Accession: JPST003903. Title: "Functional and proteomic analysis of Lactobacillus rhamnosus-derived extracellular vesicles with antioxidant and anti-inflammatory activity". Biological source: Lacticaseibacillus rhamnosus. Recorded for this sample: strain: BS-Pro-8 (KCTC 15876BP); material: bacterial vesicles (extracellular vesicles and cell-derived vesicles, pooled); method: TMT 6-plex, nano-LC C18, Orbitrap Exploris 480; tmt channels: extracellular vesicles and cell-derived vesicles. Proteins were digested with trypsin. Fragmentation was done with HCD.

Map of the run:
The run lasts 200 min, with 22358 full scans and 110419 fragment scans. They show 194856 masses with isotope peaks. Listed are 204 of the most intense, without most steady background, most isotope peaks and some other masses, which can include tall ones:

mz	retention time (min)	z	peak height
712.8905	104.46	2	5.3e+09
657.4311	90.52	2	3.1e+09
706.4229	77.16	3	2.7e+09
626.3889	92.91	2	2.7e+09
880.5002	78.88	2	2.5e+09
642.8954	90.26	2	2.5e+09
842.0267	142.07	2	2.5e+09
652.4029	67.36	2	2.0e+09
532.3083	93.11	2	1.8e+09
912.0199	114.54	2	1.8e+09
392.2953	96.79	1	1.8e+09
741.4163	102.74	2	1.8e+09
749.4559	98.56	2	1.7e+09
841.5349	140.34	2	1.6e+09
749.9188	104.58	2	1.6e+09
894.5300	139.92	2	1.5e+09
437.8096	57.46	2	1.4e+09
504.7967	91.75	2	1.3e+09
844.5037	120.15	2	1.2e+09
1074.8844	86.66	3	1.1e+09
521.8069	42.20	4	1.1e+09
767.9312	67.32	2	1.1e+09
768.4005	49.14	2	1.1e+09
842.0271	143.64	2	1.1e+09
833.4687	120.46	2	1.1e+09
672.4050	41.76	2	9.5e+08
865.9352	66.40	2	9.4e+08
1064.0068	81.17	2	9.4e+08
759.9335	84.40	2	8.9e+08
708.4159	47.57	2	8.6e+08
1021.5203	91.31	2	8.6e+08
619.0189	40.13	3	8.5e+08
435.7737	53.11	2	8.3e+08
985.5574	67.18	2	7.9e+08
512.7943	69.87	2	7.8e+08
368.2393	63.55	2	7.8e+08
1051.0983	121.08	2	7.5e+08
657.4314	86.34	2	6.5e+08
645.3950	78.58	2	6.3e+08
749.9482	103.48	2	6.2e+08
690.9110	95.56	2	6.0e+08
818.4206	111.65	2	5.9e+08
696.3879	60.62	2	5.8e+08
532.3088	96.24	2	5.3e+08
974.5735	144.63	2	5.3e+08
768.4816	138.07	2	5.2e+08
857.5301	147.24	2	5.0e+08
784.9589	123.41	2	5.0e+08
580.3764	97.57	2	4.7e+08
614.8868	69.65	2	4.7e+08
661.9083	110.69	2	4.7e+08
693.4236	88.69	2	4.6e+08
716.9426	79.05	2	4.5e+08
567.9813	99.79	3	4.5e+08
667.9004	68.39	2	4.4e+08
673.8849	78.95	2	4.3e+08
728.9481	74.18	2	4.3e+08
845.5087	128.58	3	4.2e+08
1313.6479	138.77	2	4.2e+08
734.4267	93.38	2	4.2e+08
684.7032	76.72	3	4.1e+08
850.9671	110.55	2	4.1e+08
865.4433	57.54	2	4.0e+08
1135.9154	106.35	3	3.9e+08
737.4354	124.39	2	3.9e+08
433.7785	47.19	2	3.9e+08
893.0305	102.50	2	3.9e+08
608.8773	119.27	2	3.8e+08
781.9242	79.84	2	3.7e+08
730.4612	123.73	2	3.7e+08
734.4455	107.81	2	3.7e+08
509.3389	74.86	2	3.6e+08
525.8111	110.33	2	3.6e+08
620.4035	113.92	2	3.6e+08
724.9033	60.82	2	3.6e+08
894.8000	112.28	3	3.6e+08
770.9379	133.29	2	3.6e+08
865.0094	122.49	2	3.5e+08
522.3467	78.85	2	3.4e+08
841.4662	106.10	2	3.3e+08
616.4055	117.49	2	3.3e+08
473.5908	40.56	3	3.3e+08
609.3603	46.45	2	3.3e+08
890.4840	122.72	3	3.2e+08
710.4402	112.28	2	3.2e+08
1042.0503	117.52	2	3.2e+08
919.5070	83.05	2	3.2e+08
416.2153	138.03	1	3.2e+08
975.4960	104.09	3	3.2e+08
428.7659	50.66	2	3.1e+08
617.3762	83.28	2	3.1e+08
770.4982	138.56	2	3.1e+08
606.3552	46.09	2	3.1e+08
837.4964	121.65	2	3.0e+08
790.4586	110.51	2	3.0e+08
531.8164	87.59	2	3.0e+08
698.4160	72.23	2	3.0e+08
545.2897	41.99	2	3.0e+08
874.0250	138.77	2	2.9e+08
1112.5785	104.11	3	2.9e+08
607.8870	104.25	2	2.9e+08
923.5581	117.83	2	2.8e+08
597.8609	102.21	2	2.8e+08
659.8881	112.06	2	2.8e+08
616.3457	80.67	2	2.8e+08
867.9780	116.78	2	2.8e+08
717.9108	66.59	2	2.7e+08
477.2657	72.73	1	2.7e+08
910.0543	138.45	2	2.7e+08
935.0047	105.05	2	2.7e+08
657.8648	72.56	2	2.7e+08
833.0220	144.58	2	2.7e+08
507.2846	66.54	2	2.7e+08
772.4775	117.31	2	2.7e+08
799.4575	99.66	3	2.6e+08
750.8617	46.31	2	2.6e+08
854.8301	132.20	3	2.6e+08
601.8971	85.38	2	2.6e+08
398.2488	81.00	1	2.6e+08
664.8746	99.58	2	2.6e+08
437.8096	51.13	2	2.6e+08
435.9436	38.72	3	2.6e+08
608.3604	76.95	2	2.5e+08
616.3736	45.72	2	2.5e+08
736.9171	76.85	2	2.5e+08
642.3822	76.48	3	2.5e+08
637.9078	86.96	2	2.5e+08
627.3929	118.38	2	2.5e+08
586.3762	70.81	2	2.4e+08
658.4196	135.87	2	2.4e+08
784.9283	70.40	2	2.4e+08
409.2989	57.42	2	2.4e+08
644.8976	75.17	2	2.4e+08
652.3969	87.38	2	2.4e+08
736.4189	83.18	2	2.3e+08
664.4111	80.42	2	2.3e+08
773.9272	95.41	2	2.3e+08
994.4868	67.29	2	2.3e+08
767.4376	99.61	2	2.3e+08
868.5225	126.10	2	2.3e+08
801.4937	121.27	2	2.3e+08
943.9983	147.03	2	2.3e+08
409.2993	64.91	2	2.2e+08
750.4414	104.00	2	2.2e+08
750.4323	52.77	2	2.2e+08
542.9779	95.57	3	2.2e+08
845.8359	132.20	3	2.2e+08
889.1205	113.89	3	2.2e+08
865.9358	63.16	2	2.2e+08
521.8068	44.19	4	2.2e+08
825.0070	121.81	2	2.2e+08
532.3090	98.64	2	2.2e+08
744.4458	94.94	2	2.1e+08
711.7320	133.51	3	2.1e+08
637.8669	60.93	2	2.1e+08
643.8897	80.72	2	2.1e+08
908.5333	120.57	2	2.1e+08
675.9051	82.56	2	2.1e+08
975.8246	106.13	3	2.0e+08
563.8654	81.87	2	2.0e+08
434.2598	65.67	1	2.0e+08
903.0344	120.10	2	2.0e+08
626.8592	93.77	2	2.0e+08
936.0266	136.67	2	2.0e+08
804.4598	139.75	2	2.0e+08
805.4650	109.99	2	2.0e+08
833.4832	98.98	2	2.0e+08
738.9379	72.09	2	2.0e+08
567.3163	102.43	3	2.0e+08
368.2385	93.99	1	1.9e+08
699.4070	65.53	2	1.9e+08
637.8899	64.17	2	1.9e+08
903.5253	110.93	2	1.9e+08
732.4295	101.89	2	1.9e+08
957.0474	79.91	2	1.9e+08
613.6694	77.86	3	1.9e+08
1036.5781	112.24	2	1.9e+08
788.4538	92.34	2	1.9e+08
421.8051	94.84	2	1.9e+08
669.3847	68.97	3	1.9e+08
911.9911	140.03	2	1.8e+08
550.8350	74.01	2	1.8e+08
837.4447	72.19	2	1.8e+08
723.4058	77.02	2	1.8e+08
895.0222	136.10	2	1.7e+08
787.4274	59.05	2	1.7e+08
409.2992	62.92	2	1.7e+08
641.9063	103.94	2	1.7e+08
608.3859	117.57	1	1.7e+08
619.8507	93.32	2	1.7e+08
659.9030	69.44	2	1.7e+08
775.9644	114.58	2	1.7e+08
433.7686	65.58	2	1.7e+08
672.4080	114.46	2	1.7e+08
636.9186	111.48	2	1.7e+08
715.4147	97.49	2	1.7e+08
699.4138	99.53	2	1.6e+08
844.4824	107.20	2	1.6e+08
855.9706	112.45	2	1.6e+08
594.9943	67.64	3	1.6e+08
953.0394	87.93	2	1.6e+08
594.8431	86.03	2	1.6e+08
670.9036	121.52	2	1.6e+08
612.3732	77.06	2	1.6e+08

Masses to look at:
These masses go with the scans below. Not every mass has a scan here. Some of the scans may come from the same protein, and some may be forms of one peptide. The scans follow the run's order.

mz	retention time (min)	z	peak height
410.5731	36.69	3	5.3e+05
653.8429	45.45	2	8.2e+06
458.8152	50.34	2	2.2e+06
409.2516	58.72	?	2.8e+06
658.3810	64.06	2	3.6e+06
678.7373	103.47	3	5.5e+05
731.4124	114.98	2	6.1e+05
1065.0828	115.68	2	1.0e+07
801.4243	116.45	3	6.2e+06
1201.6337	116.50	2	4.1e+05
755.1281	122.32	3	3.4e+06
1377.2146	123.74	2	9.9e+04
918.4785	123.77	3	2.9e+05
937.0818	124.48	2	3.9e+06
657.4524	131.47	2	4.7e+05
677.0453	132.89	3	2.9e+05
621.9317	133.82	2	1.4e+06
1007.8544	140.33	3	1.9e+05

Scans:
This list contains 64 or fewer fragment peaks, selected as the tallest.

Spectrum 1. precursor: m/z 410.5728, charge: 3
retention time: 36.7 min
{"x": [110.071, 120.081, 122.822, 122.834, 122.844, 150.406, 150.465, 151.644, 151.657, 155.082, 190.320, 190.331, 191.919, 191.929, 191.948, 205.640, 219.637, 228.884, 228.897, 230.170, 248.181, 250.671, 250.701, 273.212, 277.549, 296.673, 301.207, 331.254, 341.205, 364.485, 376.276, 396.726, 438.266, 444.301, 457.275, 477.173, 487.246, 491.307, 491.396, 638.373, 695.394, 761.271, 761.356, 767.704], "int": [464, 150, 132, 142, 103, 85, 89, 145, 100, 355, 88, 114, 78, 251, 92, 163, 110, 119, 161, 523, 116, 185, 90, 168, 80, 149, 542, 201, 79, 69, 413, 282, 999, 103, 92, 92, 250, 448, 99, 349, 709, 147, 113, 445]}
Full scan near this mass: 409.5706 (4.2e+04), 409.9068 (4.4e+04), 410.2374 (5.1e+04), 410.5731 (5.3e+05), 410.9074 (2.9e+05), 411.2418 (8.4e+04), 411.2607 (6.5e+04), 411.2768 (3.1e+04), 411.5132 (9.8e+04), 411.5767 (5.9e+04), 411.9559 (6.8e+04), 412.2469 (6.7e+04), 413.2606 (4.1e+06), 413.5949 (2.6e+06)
Fragment matches: [(376.276, "y1"), (491.307, "y2"), (638.373, "y3"), (695.394, "y4"), (396.726, "y5 2+"), (301.207, "b1"), (438.266, "b2"), (219.637, "b2 2+"), (296.673, "b4 2+"), (273.212, "a1"), (155.082, "int. PG"), (110.071, "imm. H"), (120.081, "imm. F"), (230.170, "intact tag")]
Peptide matches:
- [TMT6plex]-AHPGFDK[TMT6plex], 0.99

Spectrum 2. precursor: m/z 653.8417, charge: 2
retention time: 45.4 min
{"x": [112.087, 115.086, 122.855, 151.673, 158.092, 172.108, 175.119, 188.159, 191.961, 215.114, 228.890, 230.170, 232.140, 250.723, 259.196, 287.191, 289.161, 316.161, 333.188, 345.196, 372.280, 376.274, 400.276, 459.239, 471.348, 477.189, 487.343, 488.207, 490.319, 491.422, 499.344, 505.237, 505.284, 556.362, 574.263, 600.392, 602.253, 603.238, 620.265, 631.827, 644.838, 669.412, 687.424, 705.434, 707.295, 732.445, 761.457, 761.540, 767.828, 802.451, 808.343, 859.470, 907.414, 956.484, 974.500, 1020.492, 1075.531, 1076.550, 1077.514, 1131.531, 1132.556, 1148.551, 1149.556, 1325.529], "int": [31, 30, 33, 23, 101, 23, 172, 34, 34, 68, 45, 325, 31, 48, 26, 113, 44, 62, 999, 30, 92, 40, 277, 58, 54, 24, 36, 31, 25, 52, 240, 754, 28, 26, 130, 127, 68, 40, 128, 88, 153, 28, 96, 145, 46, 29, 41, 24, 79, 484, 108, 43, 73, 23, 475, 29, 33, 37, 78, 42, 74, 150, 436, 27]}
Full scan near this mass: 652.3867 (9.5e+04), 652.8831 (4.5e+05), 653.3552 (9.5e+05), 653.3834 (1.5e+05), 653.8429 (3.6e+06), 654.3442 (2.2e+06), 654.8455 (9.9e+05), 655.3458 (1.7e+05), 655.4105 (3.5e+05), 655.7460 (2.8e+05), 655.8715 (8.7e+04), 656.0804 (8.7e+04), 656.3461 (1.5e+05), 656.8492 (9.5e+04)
Fragment matches: [(175.119, "y1"), (232.140, "y2"), (333.188, "y3"), (505.237, "y5"), (620.265, "y6"), (707.295, "y7"), (808.343, "y8"), (907.414, "y9"), (1020.492, "y10"), (287.191, "b1"), (400.276, "b2"), (499.344, "b3"), (600.392, "b4"), (687.424, "b5"), (802.451, "b6"), (859.470, "b7"), (974.500, "b8"), (158.092, "y1-NH3"), (215.114, "y2-NH3"), (316.161, "y3-NH3"), (488.207, "y5-NH3"), (602.253, "y6-H2O"), (603.238, "y6-NH3"), (669.412, "b5-H2O"), (956.484, "b8-H2O"), (259.196, "a1"), (372.280, "a2"), (471.348, "a3"), (644.838, "p-H2O 2+"), (112.087, "imm. R-NH3"), (230.170, "intact tag")]
Peptide matches:
- [TMT6plex]-GLVTSN[Deamidated]GDTGR, 0.99

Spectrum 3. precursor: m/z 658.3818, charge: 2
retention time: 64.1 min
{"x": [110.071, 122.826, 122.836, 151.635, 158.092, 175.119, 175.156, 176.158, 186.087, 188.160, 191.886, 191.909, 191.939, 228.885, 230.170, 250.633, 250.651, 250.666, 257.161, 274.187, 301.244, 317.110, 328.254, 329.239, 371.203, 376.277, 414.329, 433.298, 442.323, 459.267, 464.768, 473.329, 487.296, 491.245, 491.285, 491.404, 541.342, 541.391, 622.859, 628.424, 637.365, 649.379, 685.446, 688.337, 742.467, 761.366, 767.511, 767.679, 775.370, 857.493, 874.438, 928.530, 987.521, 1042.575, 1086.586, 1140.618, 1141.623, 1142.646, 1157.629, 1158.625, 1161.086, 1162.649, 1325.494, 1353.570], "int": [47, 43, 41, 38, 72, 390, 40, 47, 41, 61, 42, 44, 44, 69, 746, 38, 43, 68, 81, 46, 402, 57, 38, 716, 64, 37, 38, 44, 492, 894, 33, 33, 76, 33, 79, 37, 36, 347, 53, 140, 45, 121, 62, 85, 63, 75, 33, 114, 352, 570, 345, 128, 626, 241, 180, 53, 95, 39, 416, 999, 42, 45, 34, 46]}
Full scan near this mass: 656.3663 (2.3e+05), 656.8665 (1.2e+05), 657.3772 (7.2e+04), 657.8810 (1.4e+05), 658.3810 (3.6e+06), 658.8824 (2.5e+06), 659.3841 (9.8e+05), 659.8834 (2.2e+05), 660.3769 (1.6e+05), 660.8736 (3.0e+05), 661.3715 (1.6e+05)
Fragment matches: [(175.119, "y1"), (274.187, "y2"), (459.267, "y4"), (688.337, "y7"), (775.370, "y8"), (874.438, "y9"), (987.521, "y10"), (329.239, "b1"), (442.323, "b2"), (541.391, "b3"), (628.424, "b4"), (685.446, "b5"), (742.467, "b6"), (857.493, "b7"), (928.530, "b8"), (1042.575, "b9"), (158.092, "y1-NH3"), (257.161, "y2-NH3"), (371.203, "y3-NH3"), (301.244, "a1"), (414.329, "a2"), (649.379, "p-H2O 2+"), (186.087, "int. AN"), (317.110, "int. SGGD"), (230.170, "intact tag")]
Peptide matches:
- [TMT6plex]-VLVSGGDANVR, 0.99

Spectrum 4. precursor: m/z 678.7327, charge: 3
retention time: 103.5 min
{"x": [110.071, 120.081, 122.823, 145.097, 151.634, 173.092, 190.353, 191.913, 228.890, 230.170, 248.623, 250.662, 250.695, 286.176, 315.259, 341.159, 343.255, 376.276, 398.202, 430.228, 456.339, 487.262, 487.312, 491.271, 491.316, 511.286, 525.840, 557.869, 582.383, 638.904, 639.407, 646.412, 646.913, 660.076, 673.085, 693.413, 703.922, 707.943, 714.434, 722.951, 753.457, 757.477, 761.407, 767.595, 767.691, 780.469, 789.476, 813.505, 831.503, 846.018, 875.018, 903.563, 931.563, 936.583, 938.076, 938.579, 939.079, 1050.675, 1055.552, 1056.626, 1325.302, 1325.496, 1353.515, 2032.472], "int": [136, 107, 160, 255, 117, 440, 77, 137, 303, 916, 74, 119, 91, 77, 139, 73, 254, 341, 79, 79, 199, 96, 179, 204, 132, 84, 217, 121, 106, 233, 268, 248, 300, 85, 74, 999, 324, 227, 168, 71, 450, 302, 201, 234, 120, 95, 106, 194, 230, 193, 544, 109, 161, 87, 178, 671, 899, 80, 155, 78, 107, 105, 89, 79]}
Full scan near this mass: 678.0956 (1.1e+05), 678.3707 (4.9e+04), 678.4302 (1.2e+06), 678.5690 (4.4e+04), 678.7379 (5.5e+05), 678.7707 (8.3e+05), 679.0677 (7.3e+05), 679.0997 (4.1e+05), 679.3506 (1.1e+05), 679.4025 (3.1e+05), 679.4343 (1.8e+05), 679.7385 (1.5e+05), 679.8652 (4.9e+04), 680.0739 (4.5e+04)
Fragment matches: [(376.276, "y1"), (693.413, "y4"), (1050.675, "y5"), (525.840, "y5 2+"), (582.383, "y6 2+"), (646.412, "y7 2+"), (703.922, "y8 2+"), (753.457, "y9 2+"), (831.503, "y11 2+"), (875.018, "y12 2+"), (931.563, "y13 2+"), (173.092, "b2"), (286.176, "b3"), (430.228, "b5"), (511.286, "b6-H2O"), (145.097, "a2"), (714.434, "int. DQLK[TMT6plex]"), (230.170, "intact tag"), (646.913, "y7 2+ iso1")]
Peptide matches:
- TALSGVVDQLK[TMT6plex]PGYK[TMT6plex], 0.90

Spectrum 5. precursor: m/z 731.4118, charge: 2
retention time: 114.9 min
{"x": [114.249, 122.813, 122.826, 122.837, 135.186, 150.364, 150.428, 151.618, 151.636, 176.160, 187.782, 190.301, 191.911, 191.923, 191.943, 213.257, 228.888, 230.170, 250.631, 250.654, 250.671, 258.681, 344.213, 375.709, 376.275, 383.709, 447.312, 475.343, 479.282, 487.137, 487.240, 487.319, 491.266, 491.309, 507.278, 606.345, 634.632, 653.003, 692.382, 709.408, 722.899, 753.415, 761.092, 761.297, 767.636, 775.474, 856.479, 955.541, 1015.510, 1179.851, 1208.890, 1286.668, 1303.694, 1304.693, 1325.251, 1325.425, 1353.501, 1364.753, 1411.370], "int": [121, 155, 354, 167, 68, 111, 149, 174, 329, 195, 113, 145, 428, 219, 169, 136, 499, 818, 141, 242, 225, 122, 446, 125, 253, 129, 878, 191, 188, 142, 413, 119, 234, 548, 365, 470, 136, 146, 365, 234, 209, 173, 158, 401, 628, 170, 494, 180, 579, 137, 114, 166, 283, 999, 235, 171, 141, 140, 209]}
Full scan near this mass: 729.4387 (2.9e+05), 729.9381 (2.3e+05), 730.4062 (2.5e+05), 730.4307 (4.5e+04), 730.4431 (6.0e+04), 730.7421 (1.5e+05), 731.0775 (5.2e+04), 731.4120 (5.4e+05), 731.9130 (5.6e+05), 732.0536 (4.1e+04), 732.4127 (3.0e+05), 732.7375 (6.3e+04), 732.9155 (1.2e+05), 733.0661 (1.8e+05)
Fragment matches: [(376.275, "y1"), (447.312, "y2"), (709.408, "y4"), (856.479, "y5"), (955.541, "y6"), (344.213, "b1"), (507.278, "b2"), (606.345, "b3"), (753.415, "b4"), (1015.510, "b6"), (692.382, "y4-NH3"), (479.282, "a2"), (722.899, "p-NH3 2+"), (230.170, "intact tag")]
Peptide matches:
- [TMT6plex]-NYVFFDAK[TMT6plex], 0.99

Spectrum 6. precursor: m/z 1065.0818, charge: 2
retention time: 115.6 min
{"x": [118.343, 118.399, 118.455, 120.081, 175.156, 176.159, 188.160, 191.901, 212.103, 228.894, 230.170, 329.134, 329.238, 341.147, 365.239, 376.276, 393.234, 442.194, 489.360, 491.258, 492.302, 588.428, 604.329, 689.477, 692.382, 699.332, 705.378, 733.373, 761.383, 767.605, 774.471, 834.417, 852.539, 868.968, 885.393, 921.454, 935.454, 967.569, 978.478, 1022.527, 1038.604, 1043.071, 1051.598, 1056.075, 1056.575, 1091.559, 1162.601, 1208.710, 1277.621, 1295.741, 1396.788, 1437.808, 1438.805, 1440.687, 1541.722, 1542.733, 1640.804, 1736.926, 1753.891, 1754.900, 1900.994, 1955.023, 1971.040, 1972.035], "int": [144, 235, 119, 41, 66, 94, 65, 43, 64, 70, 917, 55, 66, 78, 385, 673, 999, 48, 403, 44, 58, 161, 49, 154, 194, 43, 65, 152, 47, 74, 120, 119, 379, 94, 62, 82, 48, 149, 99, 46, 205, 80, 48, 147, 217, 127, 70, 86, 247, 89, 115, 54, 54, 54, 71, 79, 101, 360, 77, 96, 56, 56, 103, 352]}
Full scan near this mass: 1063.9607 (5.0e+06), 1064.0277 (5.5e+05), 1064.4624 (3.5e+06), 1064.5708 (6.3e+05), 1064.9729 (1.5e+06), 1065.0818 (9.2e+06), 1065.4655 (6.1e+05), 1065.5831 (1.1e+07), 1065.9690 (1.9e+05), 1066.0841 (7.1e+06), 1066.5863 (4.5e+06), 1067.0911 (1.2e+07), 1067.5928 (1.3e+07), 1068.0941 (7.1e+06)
Fragment matches: [(376.276, "y1"), (489.360, "y2"), (588.428, "y3"), (689.477, "y4"), (852.539, "y5"), (967.569, "y6"), (1038.604, "y7"), (1208.710, "y9"), (1295.741, "y10"), (1396.788, "y11"), (1736.926, "y14"), (868.968, "y14 2+"), (393.234, "b1"), (604.329, "b3"), (733.373, "b4"), (834.417, "b5"), (921.454, "b6"), (978.478, "b7"), (1091.559, "b8"), (1162.601, "b9"), (1277.621, "b10"), (1440.687, "b11"), (1541.722, "b12"), (1640.804, "b13"), (1753.891, "b14"), (365.239, "a1"), (705.378, "a4"), (1056.075, "p-H2O 2+"), (1056.575, "p-NH3 2+"), (212.103, "int. PN"), (341.147, "int. PNE"), (442.194, "int. PNET"), (230.170, "intact tag"), (1542.733, "b12 iso1"), (1754.900, "b14 iso1")]
Peptide matches:
- [TMT6plex]-YPNETSGIADYTVIK[TMT6plex], 0.99

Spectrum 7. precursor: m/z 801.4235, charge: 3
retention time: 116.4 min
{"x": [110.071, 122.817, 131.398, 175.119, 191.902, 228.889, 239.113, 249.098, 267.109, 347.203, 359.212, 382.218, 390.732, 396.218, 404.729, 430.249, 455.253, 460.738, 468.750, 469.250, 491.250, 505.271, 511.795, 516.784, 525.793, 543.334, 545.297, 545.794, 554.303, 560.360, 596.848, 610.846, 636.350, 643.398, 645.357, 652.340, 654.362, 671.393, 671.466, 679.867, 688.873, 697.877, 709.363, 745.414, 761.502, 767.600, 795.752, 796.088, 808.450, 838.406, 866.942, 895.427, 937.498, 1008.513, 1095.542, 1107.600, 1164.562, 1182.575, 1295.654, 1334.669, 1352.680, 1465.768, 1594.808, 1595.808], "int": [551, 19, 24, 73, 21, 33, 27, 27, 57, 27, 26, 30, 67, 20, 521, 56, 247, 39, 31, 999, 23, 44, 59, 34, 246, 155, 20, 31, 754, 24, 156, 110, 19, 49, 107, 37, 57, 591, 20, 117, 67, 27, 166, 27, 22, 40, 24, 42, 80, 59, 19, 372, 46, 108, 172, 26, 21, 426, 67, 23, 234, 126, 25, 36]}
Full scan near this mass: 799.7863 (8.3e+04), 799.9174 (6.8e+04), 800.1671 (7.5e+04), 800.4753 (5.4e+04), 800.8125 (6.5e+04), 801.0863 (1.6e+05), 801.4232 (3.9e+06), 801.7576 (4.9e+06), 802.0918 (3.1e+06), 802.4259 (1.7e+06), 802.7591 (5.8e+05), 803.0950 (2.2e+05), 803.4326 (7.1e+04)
Fragment matches: [(175.119, "y1"), (347.203, "y3"), (505.271, "y5"), (652.340, "y6"), (709.363, "y7"), (838.406, "y8"), (895.427, "y9"), (1008.513, "y10"), (1095.542, "y11"), (1182.575, "y12"), (1295.654, "y13"), (1352.680, "y14"), (1465.768, "y15"), (1594.808, "y16"), (359.212, "b1"), (430.249, "b2"), (543.334, "b3"), (671.393, "b4"), (808.450, "b5"), (404.729, "b5 2+"), (937.498, "b6"), (469.250, "b6 2+"), (525.793, "b7 2+"), (1107.600, "b8"), (554.303, "b8 2+"), (610.846, "b9 2+"), (654.362, "b10 2+"), (697.877, "b11 2+"), (1164.562, "y12-H2O"), (1334.669, "y14-H2O"), (396.218, "b5-NH3 2+"), (460.738, "b6-NH3 2+"), (516.784, "b7-H2O 2+"), (545.297, "b8-H2O 2+"), (545.794, "b8-NH3 2+"), (645.357, "b10-H2O 2+"), (688.873, "b11-H2O 2+"), (745.414, "b12-H2O 2+"), (643.398, "a4"), (795.752, "p-NH3 3+"), (239.113, "int. HE-CO"), (249.098, "int. HE-H2O"), (267.109, "int. HE"), (110.071, "imm. H"), (796.088, "p-NH3 3+ iso1"), (1595.808, "y16 iso1")]
Peptide matches:
- [TMT6plex]-EALQHELGISSIGEGFGTATR, 0.99

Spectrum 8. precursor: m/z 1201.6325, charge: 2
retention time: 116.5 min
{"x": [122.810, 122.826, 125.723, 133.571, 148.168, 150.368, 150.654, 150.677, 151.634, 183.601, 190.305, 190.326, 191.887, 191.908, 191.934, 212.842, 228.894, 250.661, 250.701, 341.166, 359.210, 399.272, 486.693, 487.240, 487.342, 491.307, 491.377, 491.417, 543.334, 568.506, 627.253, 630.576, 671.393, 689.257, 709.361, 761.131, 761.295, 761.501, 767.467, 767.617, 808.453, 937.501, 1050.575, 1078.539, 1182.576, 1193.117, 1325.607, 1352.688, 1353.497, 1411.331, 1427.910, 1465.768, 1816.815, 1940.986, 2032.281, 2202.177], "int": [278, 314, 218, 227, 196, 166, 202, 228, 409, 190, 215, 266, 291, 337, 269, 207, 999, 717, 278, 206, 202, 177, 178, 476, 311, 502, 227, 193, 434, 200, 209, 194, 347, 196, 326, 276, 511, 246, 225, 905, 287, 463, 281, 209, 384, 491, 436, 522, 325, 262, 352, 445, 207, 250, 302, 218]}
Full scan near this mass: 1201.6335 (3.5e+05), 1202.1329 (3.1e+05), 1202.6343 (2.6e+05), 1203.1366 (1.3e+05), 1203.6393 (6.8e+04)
The same neutral mass as scan 7, at another charge and at about the same time. Recurring here: that scan's b3, b4, b5, b6, y7, y12, y14 and y15.
Fragment matches: [(709.361, "y7"), (1182.576, "y12"), (1352.688, "y14"), (1465.768, "y15"), (359.210, "b1"), (543.334, "b3"), (671.393, "b4"), (808.453, "b5"), (937.501, "b6"), (1050.575, "b7"), (1193.117, "p-NH3 2+")]
Peptide matches:
- [TMT6plex]-EALQHELGISSIGEGFGTATR, 0.90

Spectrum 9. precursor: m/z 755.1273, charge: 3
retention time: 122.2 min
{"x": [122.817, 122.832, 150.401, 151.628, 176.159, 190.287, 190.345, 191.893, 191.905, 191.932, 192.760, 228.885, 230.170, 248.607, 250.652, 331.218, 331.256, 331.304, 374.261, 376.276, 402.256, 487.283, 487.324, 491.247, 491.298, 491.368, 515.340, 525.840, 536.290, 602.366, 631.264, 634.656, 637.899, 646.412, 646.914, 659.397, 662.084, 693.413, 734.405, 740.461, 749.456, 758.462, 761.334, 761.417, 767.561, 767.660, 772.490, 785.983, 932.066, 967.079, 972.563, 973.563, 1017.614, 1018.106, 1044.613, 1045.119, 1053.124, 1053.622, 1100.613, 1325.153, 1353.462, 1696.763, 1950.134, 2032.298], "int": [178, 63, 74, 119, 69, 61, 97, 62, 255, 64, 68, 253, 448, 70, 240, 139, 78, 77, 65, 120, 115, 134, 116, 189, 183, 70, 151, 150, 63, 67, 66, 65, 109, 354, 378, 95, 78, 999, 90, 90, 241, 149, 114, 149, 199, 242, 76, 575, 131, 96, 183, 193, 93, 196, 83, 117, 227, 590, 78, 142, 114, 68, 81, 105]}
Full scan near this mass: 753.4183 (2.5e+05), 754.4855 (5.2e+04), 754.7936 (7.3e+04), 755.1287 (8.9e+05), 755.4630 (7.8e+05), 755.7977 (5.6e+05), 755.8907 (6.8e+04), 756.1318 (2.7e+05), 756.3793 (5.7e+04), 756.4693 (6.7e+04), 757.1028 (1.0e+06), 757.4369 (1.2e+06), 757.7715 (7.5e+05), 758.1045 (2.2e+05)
Compared with scan 4, the neutral mass is about 229.18 Da heavier. The peaks in common include that scan's y1, y4, y5 2+ and y7 2+. Moved by the same mass: that scan's b5 to 659.397.
Fragment matches: [(376.276, "y1"), (693.413, "y4"), (525.840, "y5 2+"), (646.412, "y7 2+"), (967.079, "y14 2+"), (331.218, "b1"), (402.256, "b2"), (515.340, "b3"), (602.366, "b4"), (659.397, "b5"), (758.462, "b6"), (972.563, "b8"), (1100.613, "b9"), (785.983, "b11 2+"), (637.899, "y7-NH3 2+"), (374.261, "a2"), (749.456, "p-NH3 3+"), (230.170, "intact tag"), (646.914, "y7 2+ iso1"), (973.563, "b8 iso1")]
Peptide matches:
- [TMT6plex]-TALSGVVDQLK[TMT6plex]PGYK[TMT6plex], 0.99

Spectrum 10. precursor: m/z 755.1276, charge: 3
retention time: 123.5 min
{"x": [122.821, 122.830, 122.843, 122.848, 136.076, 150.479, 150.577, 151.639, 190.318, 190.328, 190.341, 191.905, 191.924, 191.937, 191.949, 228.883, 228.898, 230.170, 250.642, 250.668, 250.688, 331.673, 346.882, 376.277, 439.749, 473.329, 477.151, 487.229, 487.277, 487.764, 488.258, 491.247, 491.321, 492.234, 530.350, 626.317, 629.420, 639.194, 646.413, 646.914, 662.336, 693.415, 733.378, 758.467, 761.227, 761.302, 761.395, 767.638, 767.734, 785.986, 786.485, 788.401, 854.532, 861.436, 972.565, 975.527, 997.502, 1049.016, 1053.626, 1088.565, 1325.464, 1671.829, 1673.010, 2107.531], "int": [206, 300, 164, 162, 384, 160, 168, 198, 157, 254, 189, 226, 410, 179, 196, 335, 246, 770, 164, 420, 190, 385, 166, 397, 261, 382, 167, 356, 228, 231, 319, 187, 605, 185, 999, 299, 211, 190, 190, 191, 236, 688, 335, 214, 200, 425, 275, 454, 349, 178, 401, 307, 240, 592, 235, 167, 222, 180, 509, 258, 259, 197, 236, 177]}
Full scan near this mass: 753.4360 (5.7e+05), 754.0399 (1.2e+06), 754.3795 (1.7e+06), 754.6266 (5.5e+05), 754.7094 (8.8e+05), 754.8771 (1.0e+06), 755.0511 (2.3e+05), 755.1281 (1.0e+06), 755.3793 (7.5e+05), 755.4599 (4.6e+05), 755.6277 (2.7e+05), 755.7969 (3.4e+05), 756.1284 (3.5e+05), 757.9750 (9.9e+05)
Same precursor as scan 9. The peaks in common include that scan's b6, b8, b11 2+, y1, y4 and y7 2+.
Fragment matches: [(376.277, "y1"), (693.415, "y4"), (646.413, "y7 2+"), (758.467, "b6"), (972.565, "b8"), (785.986, "b11 2+"), (136.076, "imm. Y"), (230.170, "intact tag"), (646.914, "y7 2+ iso1")]
Peptide matches:
- [TMT6plex]-TALSGVVDQLK[TMT6plex]PGYK[TMT6plex], 0.90

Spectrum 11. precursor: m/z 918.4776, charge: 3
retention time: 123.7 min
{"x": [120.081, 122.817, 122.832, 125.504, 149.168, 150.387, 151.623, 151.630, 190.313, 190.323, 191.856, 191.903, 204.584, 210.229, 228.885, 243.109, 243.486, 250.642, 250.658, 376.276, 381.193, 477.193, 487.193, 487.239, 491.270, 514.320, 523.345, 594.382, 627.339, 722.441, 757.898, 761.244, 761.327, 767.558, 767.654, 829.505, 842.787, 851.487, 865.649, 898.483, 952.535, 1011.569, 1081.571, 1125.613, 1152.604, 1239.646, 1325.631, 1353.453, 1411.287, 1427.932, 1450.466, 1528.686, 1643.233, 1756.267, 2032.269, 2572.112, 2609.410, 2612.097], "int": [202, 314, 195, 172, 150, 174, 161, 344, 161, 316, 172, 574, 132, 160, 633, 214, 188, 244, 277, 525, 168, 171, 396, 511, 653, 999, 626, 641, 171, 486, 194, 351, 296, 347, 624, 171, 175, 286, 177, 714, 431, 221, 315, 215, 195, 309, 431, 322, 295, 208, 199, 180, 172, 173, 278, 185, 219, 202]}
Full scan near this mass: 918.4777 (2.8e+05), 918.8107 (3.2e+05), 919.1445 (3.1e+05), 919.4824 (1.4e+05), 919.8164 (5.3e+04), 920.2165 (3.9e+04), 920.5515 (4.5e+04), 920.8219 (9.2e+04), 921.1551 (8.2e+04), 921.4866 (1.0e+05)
Fragment matches: [(376.276, "y1"), (523.345, "y2"), (594.382, "y3"), (722.441, "y4"), (851.487, "y5"), (952.535, "y6"), (1081.571, "y7"), (1152.604, "y8"), (1239.646, "y9"), (514.320, "b3"), (898.483, "b7"), (1011.569, "b8"), (1125.613, "b9"), (120.081, "imm. F")]
Peptide matches:
- [TMT6plex]-GINPGTELNQNFSAETEQAFK[TMT6plex], 0.99

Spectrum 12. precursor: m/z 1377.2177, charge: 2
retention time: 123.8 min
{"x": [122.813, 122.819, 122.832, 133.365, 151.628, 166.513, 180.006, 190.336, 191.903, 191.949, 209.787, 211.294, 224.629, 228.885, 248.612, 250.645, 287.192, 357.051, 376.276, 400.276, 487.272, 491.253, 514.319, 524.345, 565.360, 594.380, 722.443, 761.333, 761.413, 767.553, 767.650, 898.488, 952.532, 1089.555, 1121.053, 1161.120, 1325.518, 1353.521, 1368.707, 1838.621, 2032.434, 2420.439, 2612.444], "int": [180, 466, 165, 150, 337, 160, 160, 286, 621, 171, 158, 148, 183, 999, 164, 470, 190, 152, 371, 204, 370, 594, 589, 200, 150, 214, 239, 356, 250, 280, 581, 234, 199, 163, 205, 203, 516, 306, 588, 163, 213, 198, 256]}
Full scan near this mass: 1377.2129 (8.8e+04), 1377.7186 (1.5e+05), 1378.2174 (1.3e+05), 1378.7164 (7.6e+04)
The same neutral mass as scan 11, in a different charge state and at about the same time. Shared peaks include scan 11's b3, b7, y1, y3, y4 and y6.
Fragment matches: [(376.276, "y1"), (594.380, "y3"), (722.443, "y4"), (952.532, "y6"), (287.192, "b1"), (400.276, "b2"), (514.319, "b3"), (898.488, "b7"), (1368.707, "p-NH3 2+")]
Peptide matches:
- [TMT6plex]-GINPGTELNQNFSAETEQAFK[TMT6plex], 0.90

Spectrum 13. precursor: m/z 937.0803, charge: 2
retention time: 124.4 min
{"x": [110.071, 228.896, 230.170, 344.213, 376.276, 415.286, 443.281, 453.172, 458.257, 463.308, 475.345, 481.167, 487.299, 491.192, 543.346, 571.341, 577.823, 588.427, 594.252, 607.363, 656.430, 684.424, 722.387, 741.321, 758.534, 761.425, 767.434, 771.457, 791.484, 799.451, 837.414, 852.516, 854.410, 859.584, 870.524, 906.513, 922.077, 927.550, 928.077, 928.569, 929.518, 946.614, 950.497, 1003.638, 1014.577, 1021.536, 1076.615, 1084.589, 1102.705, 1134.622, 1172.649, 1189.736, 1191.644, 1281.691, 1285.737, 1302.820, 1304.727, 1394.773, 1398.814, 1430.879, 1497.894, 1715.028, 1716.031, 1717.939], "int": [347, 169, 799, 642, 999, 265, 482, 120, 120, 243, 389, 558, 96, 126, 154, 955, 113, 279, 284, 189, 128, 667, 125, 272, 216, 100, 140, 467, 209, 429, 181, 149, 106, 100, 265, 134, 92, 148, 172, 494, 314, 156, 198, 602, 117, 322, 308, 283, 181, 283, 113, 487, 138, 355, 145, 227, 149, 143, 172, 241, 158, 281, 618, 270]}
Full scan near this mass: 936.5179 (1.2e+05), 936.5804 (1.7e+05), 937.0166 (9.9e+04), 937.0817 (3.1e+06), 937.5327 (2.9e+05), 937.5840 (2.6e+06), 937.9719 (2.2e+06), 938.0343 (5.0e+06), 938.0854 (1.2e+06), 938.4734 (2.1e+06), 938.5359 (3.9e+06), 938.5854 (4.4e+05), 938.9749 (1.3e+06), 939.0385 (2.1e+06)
Fragment matches: [(376.276, "y1"), (475.345, "y2"), (588.427, "y3"), (758.534, "y5"), (859.584, "y6"), (946.614, "y7"), (1003.638, "y8"), (1102.705, "y9"), (1189.736, "y10"), (1302.820, "y11"), (1430.879, "y12"), (344.213, "b1"), (443.281, "b2"), (571.341, "b3"), (684.424, "b4"), (771.457, "b5"), (870.524, "b6"), (927.550, "b7"), (1014.577, "b8"), (1172.649, "b10"), (1285.737, "b11"), (1398.814, "b12"), (1497.894, "b13"), (852.516, "b6-H2O"), (415.286, "a2"), (543.346, "a3"), (656.430, "a4"), (928.077, "p-H2O 2+"), (928.569, "p-NH3 2+"), (230.170, "intact tag")]
Peptide matches:
- [TMT6plex]-NVQLSVGSTGLLVK[TMT6plex], 0.99

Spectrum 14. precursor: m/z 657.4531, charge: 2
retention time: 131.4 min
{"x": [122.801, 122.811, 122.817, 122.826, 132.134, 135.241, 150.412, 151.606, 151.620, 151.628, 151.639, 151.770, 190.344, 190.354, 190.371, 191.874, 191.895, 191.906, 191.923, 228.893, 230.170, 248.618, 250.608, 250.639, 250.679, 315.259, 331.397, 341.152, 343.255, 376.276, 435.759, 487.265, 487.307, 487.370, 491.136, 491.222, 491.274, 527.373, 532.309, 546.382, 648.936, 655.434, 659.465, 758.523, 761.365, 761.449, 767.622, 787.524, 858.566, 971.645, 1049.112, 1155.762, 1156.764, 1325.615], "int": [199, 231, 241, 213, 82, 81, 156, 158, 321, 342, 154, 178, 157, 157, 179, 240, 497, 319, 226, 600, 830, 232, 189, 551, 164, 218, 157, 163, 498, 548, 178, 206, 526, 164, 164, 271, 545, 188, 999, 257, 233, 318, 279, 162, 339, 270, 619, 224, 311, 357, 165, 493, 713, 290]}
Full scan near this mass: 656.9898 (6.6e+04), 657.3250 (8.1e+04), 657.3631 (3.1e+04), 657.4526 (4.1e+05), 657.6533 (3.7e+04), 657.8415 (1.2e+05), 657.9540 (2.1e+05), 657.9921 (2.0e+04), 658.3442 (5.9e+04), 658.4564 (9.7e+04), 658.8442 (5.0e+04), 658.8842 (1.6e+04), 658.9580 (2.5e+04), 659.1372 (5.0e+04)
Fragment matches: [(376.276, "y1"), (546.382, "y3"), (659.465, "y4"), (787.524, "y5"), (858.566, "y6"), (971.645, "y7"), (343.255, "b1"), (527.373, "b3"), (655.434, "b4"), (315.259, "a1"), (648.936, "p-NH3 2+"), (230.170, "intact tag")]
Peptide matches:
- [TMT6plex]-IIAQLGLK[TMT6plex], 0.90

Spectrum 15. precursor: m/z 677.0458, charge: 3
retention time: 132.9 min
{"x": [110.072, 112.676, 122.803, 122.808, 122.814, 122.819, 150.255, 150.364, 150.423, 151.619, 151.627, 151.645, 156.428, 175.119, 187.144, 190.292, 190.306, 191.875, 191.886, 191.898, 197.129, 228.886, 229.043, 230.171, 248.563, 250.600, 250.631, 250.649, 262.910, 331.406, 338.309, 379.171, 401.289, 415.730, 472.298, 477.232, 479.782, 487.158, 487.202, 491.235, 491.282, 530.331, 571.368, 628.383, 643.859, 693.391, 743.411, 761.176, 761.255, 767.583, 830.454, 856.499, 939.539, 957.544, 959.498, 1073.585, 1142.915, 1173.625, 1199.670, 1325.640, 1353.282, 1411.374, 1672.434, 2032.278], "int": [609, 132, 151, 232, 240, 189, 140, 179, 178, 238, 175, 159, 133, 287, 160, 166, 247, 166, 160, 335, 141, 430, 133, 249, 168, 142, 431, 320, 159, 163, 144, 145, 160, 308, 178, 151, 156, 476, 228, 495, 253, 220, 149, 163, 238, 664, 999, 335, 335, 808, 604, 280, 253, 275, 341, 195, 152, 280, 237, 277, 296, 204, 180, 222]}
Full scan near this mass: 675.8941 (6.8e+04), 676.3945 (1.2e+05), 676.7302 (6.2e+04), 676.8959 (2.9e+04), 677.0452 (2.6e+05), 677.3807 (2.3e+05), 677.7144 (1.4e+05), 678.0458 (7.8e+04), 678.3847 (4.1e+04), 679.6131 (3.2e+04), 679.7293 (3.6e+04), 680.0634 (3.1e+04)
Fragment matches: [(175.119, "y1"), (401.289, "y3"), (530.331, "y4"), (693.391, "y5"), (830.454, "y6"), (415.730, "y6 2+"), (959.498, "y7"), (1173.625, "y9"), (643.859, "y10 2+"), (472.298, "b2"), (571.368, "b3"), (628.383, "b4"), (743.411, "b5"), (856.499, "b6"), (957.544, "b7"), (1199.670, "b9"), (939.539, "b7-H2O"), (110.072, "imm. H"), (230.171, "intact tag")]
Peptide matches:
- [TMT6plex]-LEVGDLTLEHYELIR, 0.99

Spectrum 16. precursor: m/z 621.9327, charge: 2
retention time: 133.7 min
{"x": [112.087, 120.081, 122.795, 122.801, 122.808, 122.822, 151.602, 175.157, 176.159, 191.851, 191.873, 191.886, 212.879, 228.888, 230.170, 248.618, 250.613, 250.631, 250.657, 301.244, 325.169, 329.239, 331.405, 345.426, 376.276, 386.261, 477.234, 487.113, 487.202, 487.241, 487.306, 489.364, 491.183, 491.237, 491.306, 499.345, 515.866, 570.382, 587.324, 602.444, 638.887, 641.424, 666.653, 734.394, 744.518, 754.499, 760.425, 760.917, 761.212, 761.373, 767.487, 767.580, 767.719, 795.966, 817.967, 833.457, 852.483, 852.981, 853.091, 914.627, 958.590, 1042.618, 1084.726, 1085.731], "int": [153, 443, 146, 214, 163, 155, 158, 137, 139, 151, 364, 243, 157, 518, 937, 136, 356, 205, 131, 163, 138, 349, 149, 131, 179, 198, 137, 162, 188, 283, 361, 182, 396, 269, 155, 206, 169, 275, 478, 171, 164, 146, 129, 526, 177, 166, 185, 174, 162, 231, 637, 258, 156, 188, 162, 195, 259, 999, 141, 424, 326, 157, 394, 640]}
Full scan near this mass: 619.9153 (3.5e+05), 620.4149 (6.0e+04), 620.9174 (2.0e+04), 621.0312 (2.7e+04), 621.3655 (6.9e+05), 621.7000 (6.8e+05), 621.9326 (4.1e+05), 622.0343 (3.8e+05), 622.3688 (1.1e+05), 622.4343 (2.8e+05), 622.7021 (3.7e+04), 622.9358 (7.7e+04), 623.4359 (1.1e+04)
Fragment matches: [(376.276, "y1"), (489.364, "y2"), (602.444, "y3"), (744.518, "y5"), (914.627, "y7"), (329.239, "b1"), (386.261, "b2"), (499.345, "b3"), (570.382, "b4"), (641.424, "b5"), (754.499, "b6"), (301.244, "a1"), (230.170, "intact tag")]
Peptide matches:
- [TMT6plex]-VGLAAILK[TMT6plex], 0.99
Looks chimeric with: [TMT6plex]-IEDFVASLEK[TMT6plex]PR (3+, m/z 621.37): b3 587.324, b4 734.394, b5 833.457, y6 958.590

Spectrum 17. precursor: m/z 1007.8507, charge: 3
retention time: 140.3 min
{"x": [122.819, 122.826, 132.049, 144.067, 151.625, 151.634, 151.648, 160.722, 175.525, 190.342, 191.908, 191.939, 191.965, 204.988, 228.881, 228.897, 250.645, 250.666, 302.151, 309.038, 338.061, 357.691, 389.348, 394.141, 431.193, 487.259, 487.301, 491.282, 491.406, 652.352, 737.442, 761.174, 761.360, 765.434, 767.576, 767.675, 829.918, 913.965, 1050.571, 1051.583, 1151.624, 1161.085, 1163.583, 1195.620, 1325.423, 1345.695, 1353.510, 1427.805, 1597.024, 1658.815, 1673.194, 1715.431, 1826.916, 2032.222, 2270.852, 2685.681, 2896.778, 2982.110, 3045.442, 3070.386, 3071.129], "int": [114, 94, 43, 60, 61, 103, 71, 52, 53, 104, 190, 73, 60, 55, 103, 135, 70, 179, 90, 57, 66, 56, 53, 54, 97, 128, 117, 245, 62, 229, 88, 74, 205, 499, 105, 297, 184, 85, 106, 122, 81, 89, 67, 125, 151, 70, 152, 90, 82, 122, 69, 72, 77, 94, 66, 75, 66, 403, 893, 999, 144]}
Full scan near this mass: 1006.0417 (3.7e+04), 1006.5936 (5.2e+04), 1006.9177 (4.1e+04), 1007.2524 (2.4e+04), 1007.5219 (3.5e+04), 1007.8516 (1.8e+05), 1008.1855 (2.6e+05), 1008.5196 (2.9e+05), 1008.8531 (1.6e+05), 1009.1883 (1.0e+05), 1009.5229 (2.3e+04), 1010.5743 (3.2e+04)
Fragment matches: [(1050.571, "y9"), (1151.624, "y10"), (1345.695, "y12"), (1658.815, "y15"), (829.918, "y15 2+"), (1826.916, "y17"), (913.965, "y17 2+"), (652.352, "b4"), (765.434, "b5"), (1195.620, "b9"), (737.442, "a5"), (1051.583, "y9 iso1")]
Peptide matches:
- [TMT6plex]-TYTGIPGFEPAPTDGHTGWATIYALR, 0.90

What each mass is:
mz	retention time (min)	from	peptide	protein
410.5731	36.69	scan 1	[TMT6plex]-AHPGFDK[TMT6plex]	recJ
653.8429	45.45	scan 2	[TMT6plex]-GLVTSN[Deamidated]GDTGR	DUF1906 domain-containing protein (A0A853J0U9)
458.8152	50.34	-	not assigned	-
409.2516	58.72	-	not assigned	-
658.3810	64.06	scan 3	[TMT6plex]-VLVSGGDANVR	DUF1906 domain-containing protein (A0A853J0U9)
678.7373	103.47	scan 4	TALSGVVDQLK[TMT6plex]PGYK[TMT6plex]	DUF1906 domain-containing protein (A0A853J0U9)
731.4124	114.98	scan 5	[TMT6plex]-NYVFFDAK[TMT6plex]	recJ
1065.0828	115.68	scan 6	[TMT6plex]-YPNETSGIADYTVIK[TMT6plex]	DUF1906 domain-containing protein (A0A853J0U9)
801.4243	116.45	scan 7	[TMT6plex]-EALQHELGISSIGEGFGTATR	DUF1906 domain-containing protein (A0A853J0U9)
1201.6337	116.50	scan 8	[TMT6plex]-EALQHELGISSIGEGFGTATR	DUF1906 domain-containing protein (A0A853J0U9)
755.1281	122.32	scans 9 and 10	[TMT6plex]-TALSGVVDQLK[TMT6plex]PGYK[TMT6plex]	DUF1906 domain-containing protein (A0A853J0U9)
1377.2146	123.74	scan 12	[TMT6plex]-GINPGTELNQNFSAETEQAFK[TMT6plex]	DUF1906 domain-containing protein (A0A853J0U9)
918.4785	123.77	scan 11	[TMT6plex]-GINPGTELNQNFSAETEQAFK[TMT6plex]	DUF1906 domain-containing protein (A0A853J0U9)
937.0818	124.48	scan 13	[TMT6plex]-NVQLSVGSTGLLVK[TMT6plex]	DUF1906 domain-containing protein (A0A853J0U9)
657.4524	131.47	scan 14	[TMT6plex]-IIAQLGLK[TMT6plex]	recJ
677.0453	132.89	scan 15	[TMT6plex]-LEVGDLTLEHYELIR	recJ
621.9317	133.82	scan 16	[TMT6plex]-VGLAAILK[TMT6plex]	recJ
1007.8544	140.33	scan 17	[TMT6plex]-TYTGIPGFEPAPTDGHTGWATIYALR	DUF1906 domain-containing protein (A0A853J0U9)

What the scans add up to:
- Scans 1, 5, 14, 15 and 16: 5 peptides of Single-stranded-DNA-specific exonuclease RecJ (recJ, A0AAP8J124). These scans cover residues 238-245, 253-260, 456-470, 581-588 and 668-674 of its 764 residues.
- Scans 2, 3, 4, 6, 7, 8, 9, 10, 11, 12, 13 and 17: 8 peptides of DUF1906 domain-containing protein (H0N82_01480, A0A853J0U9). These scans cover residues 16-77, 92-112, 141-151, 211-224 and 261-286 of its 775 residues.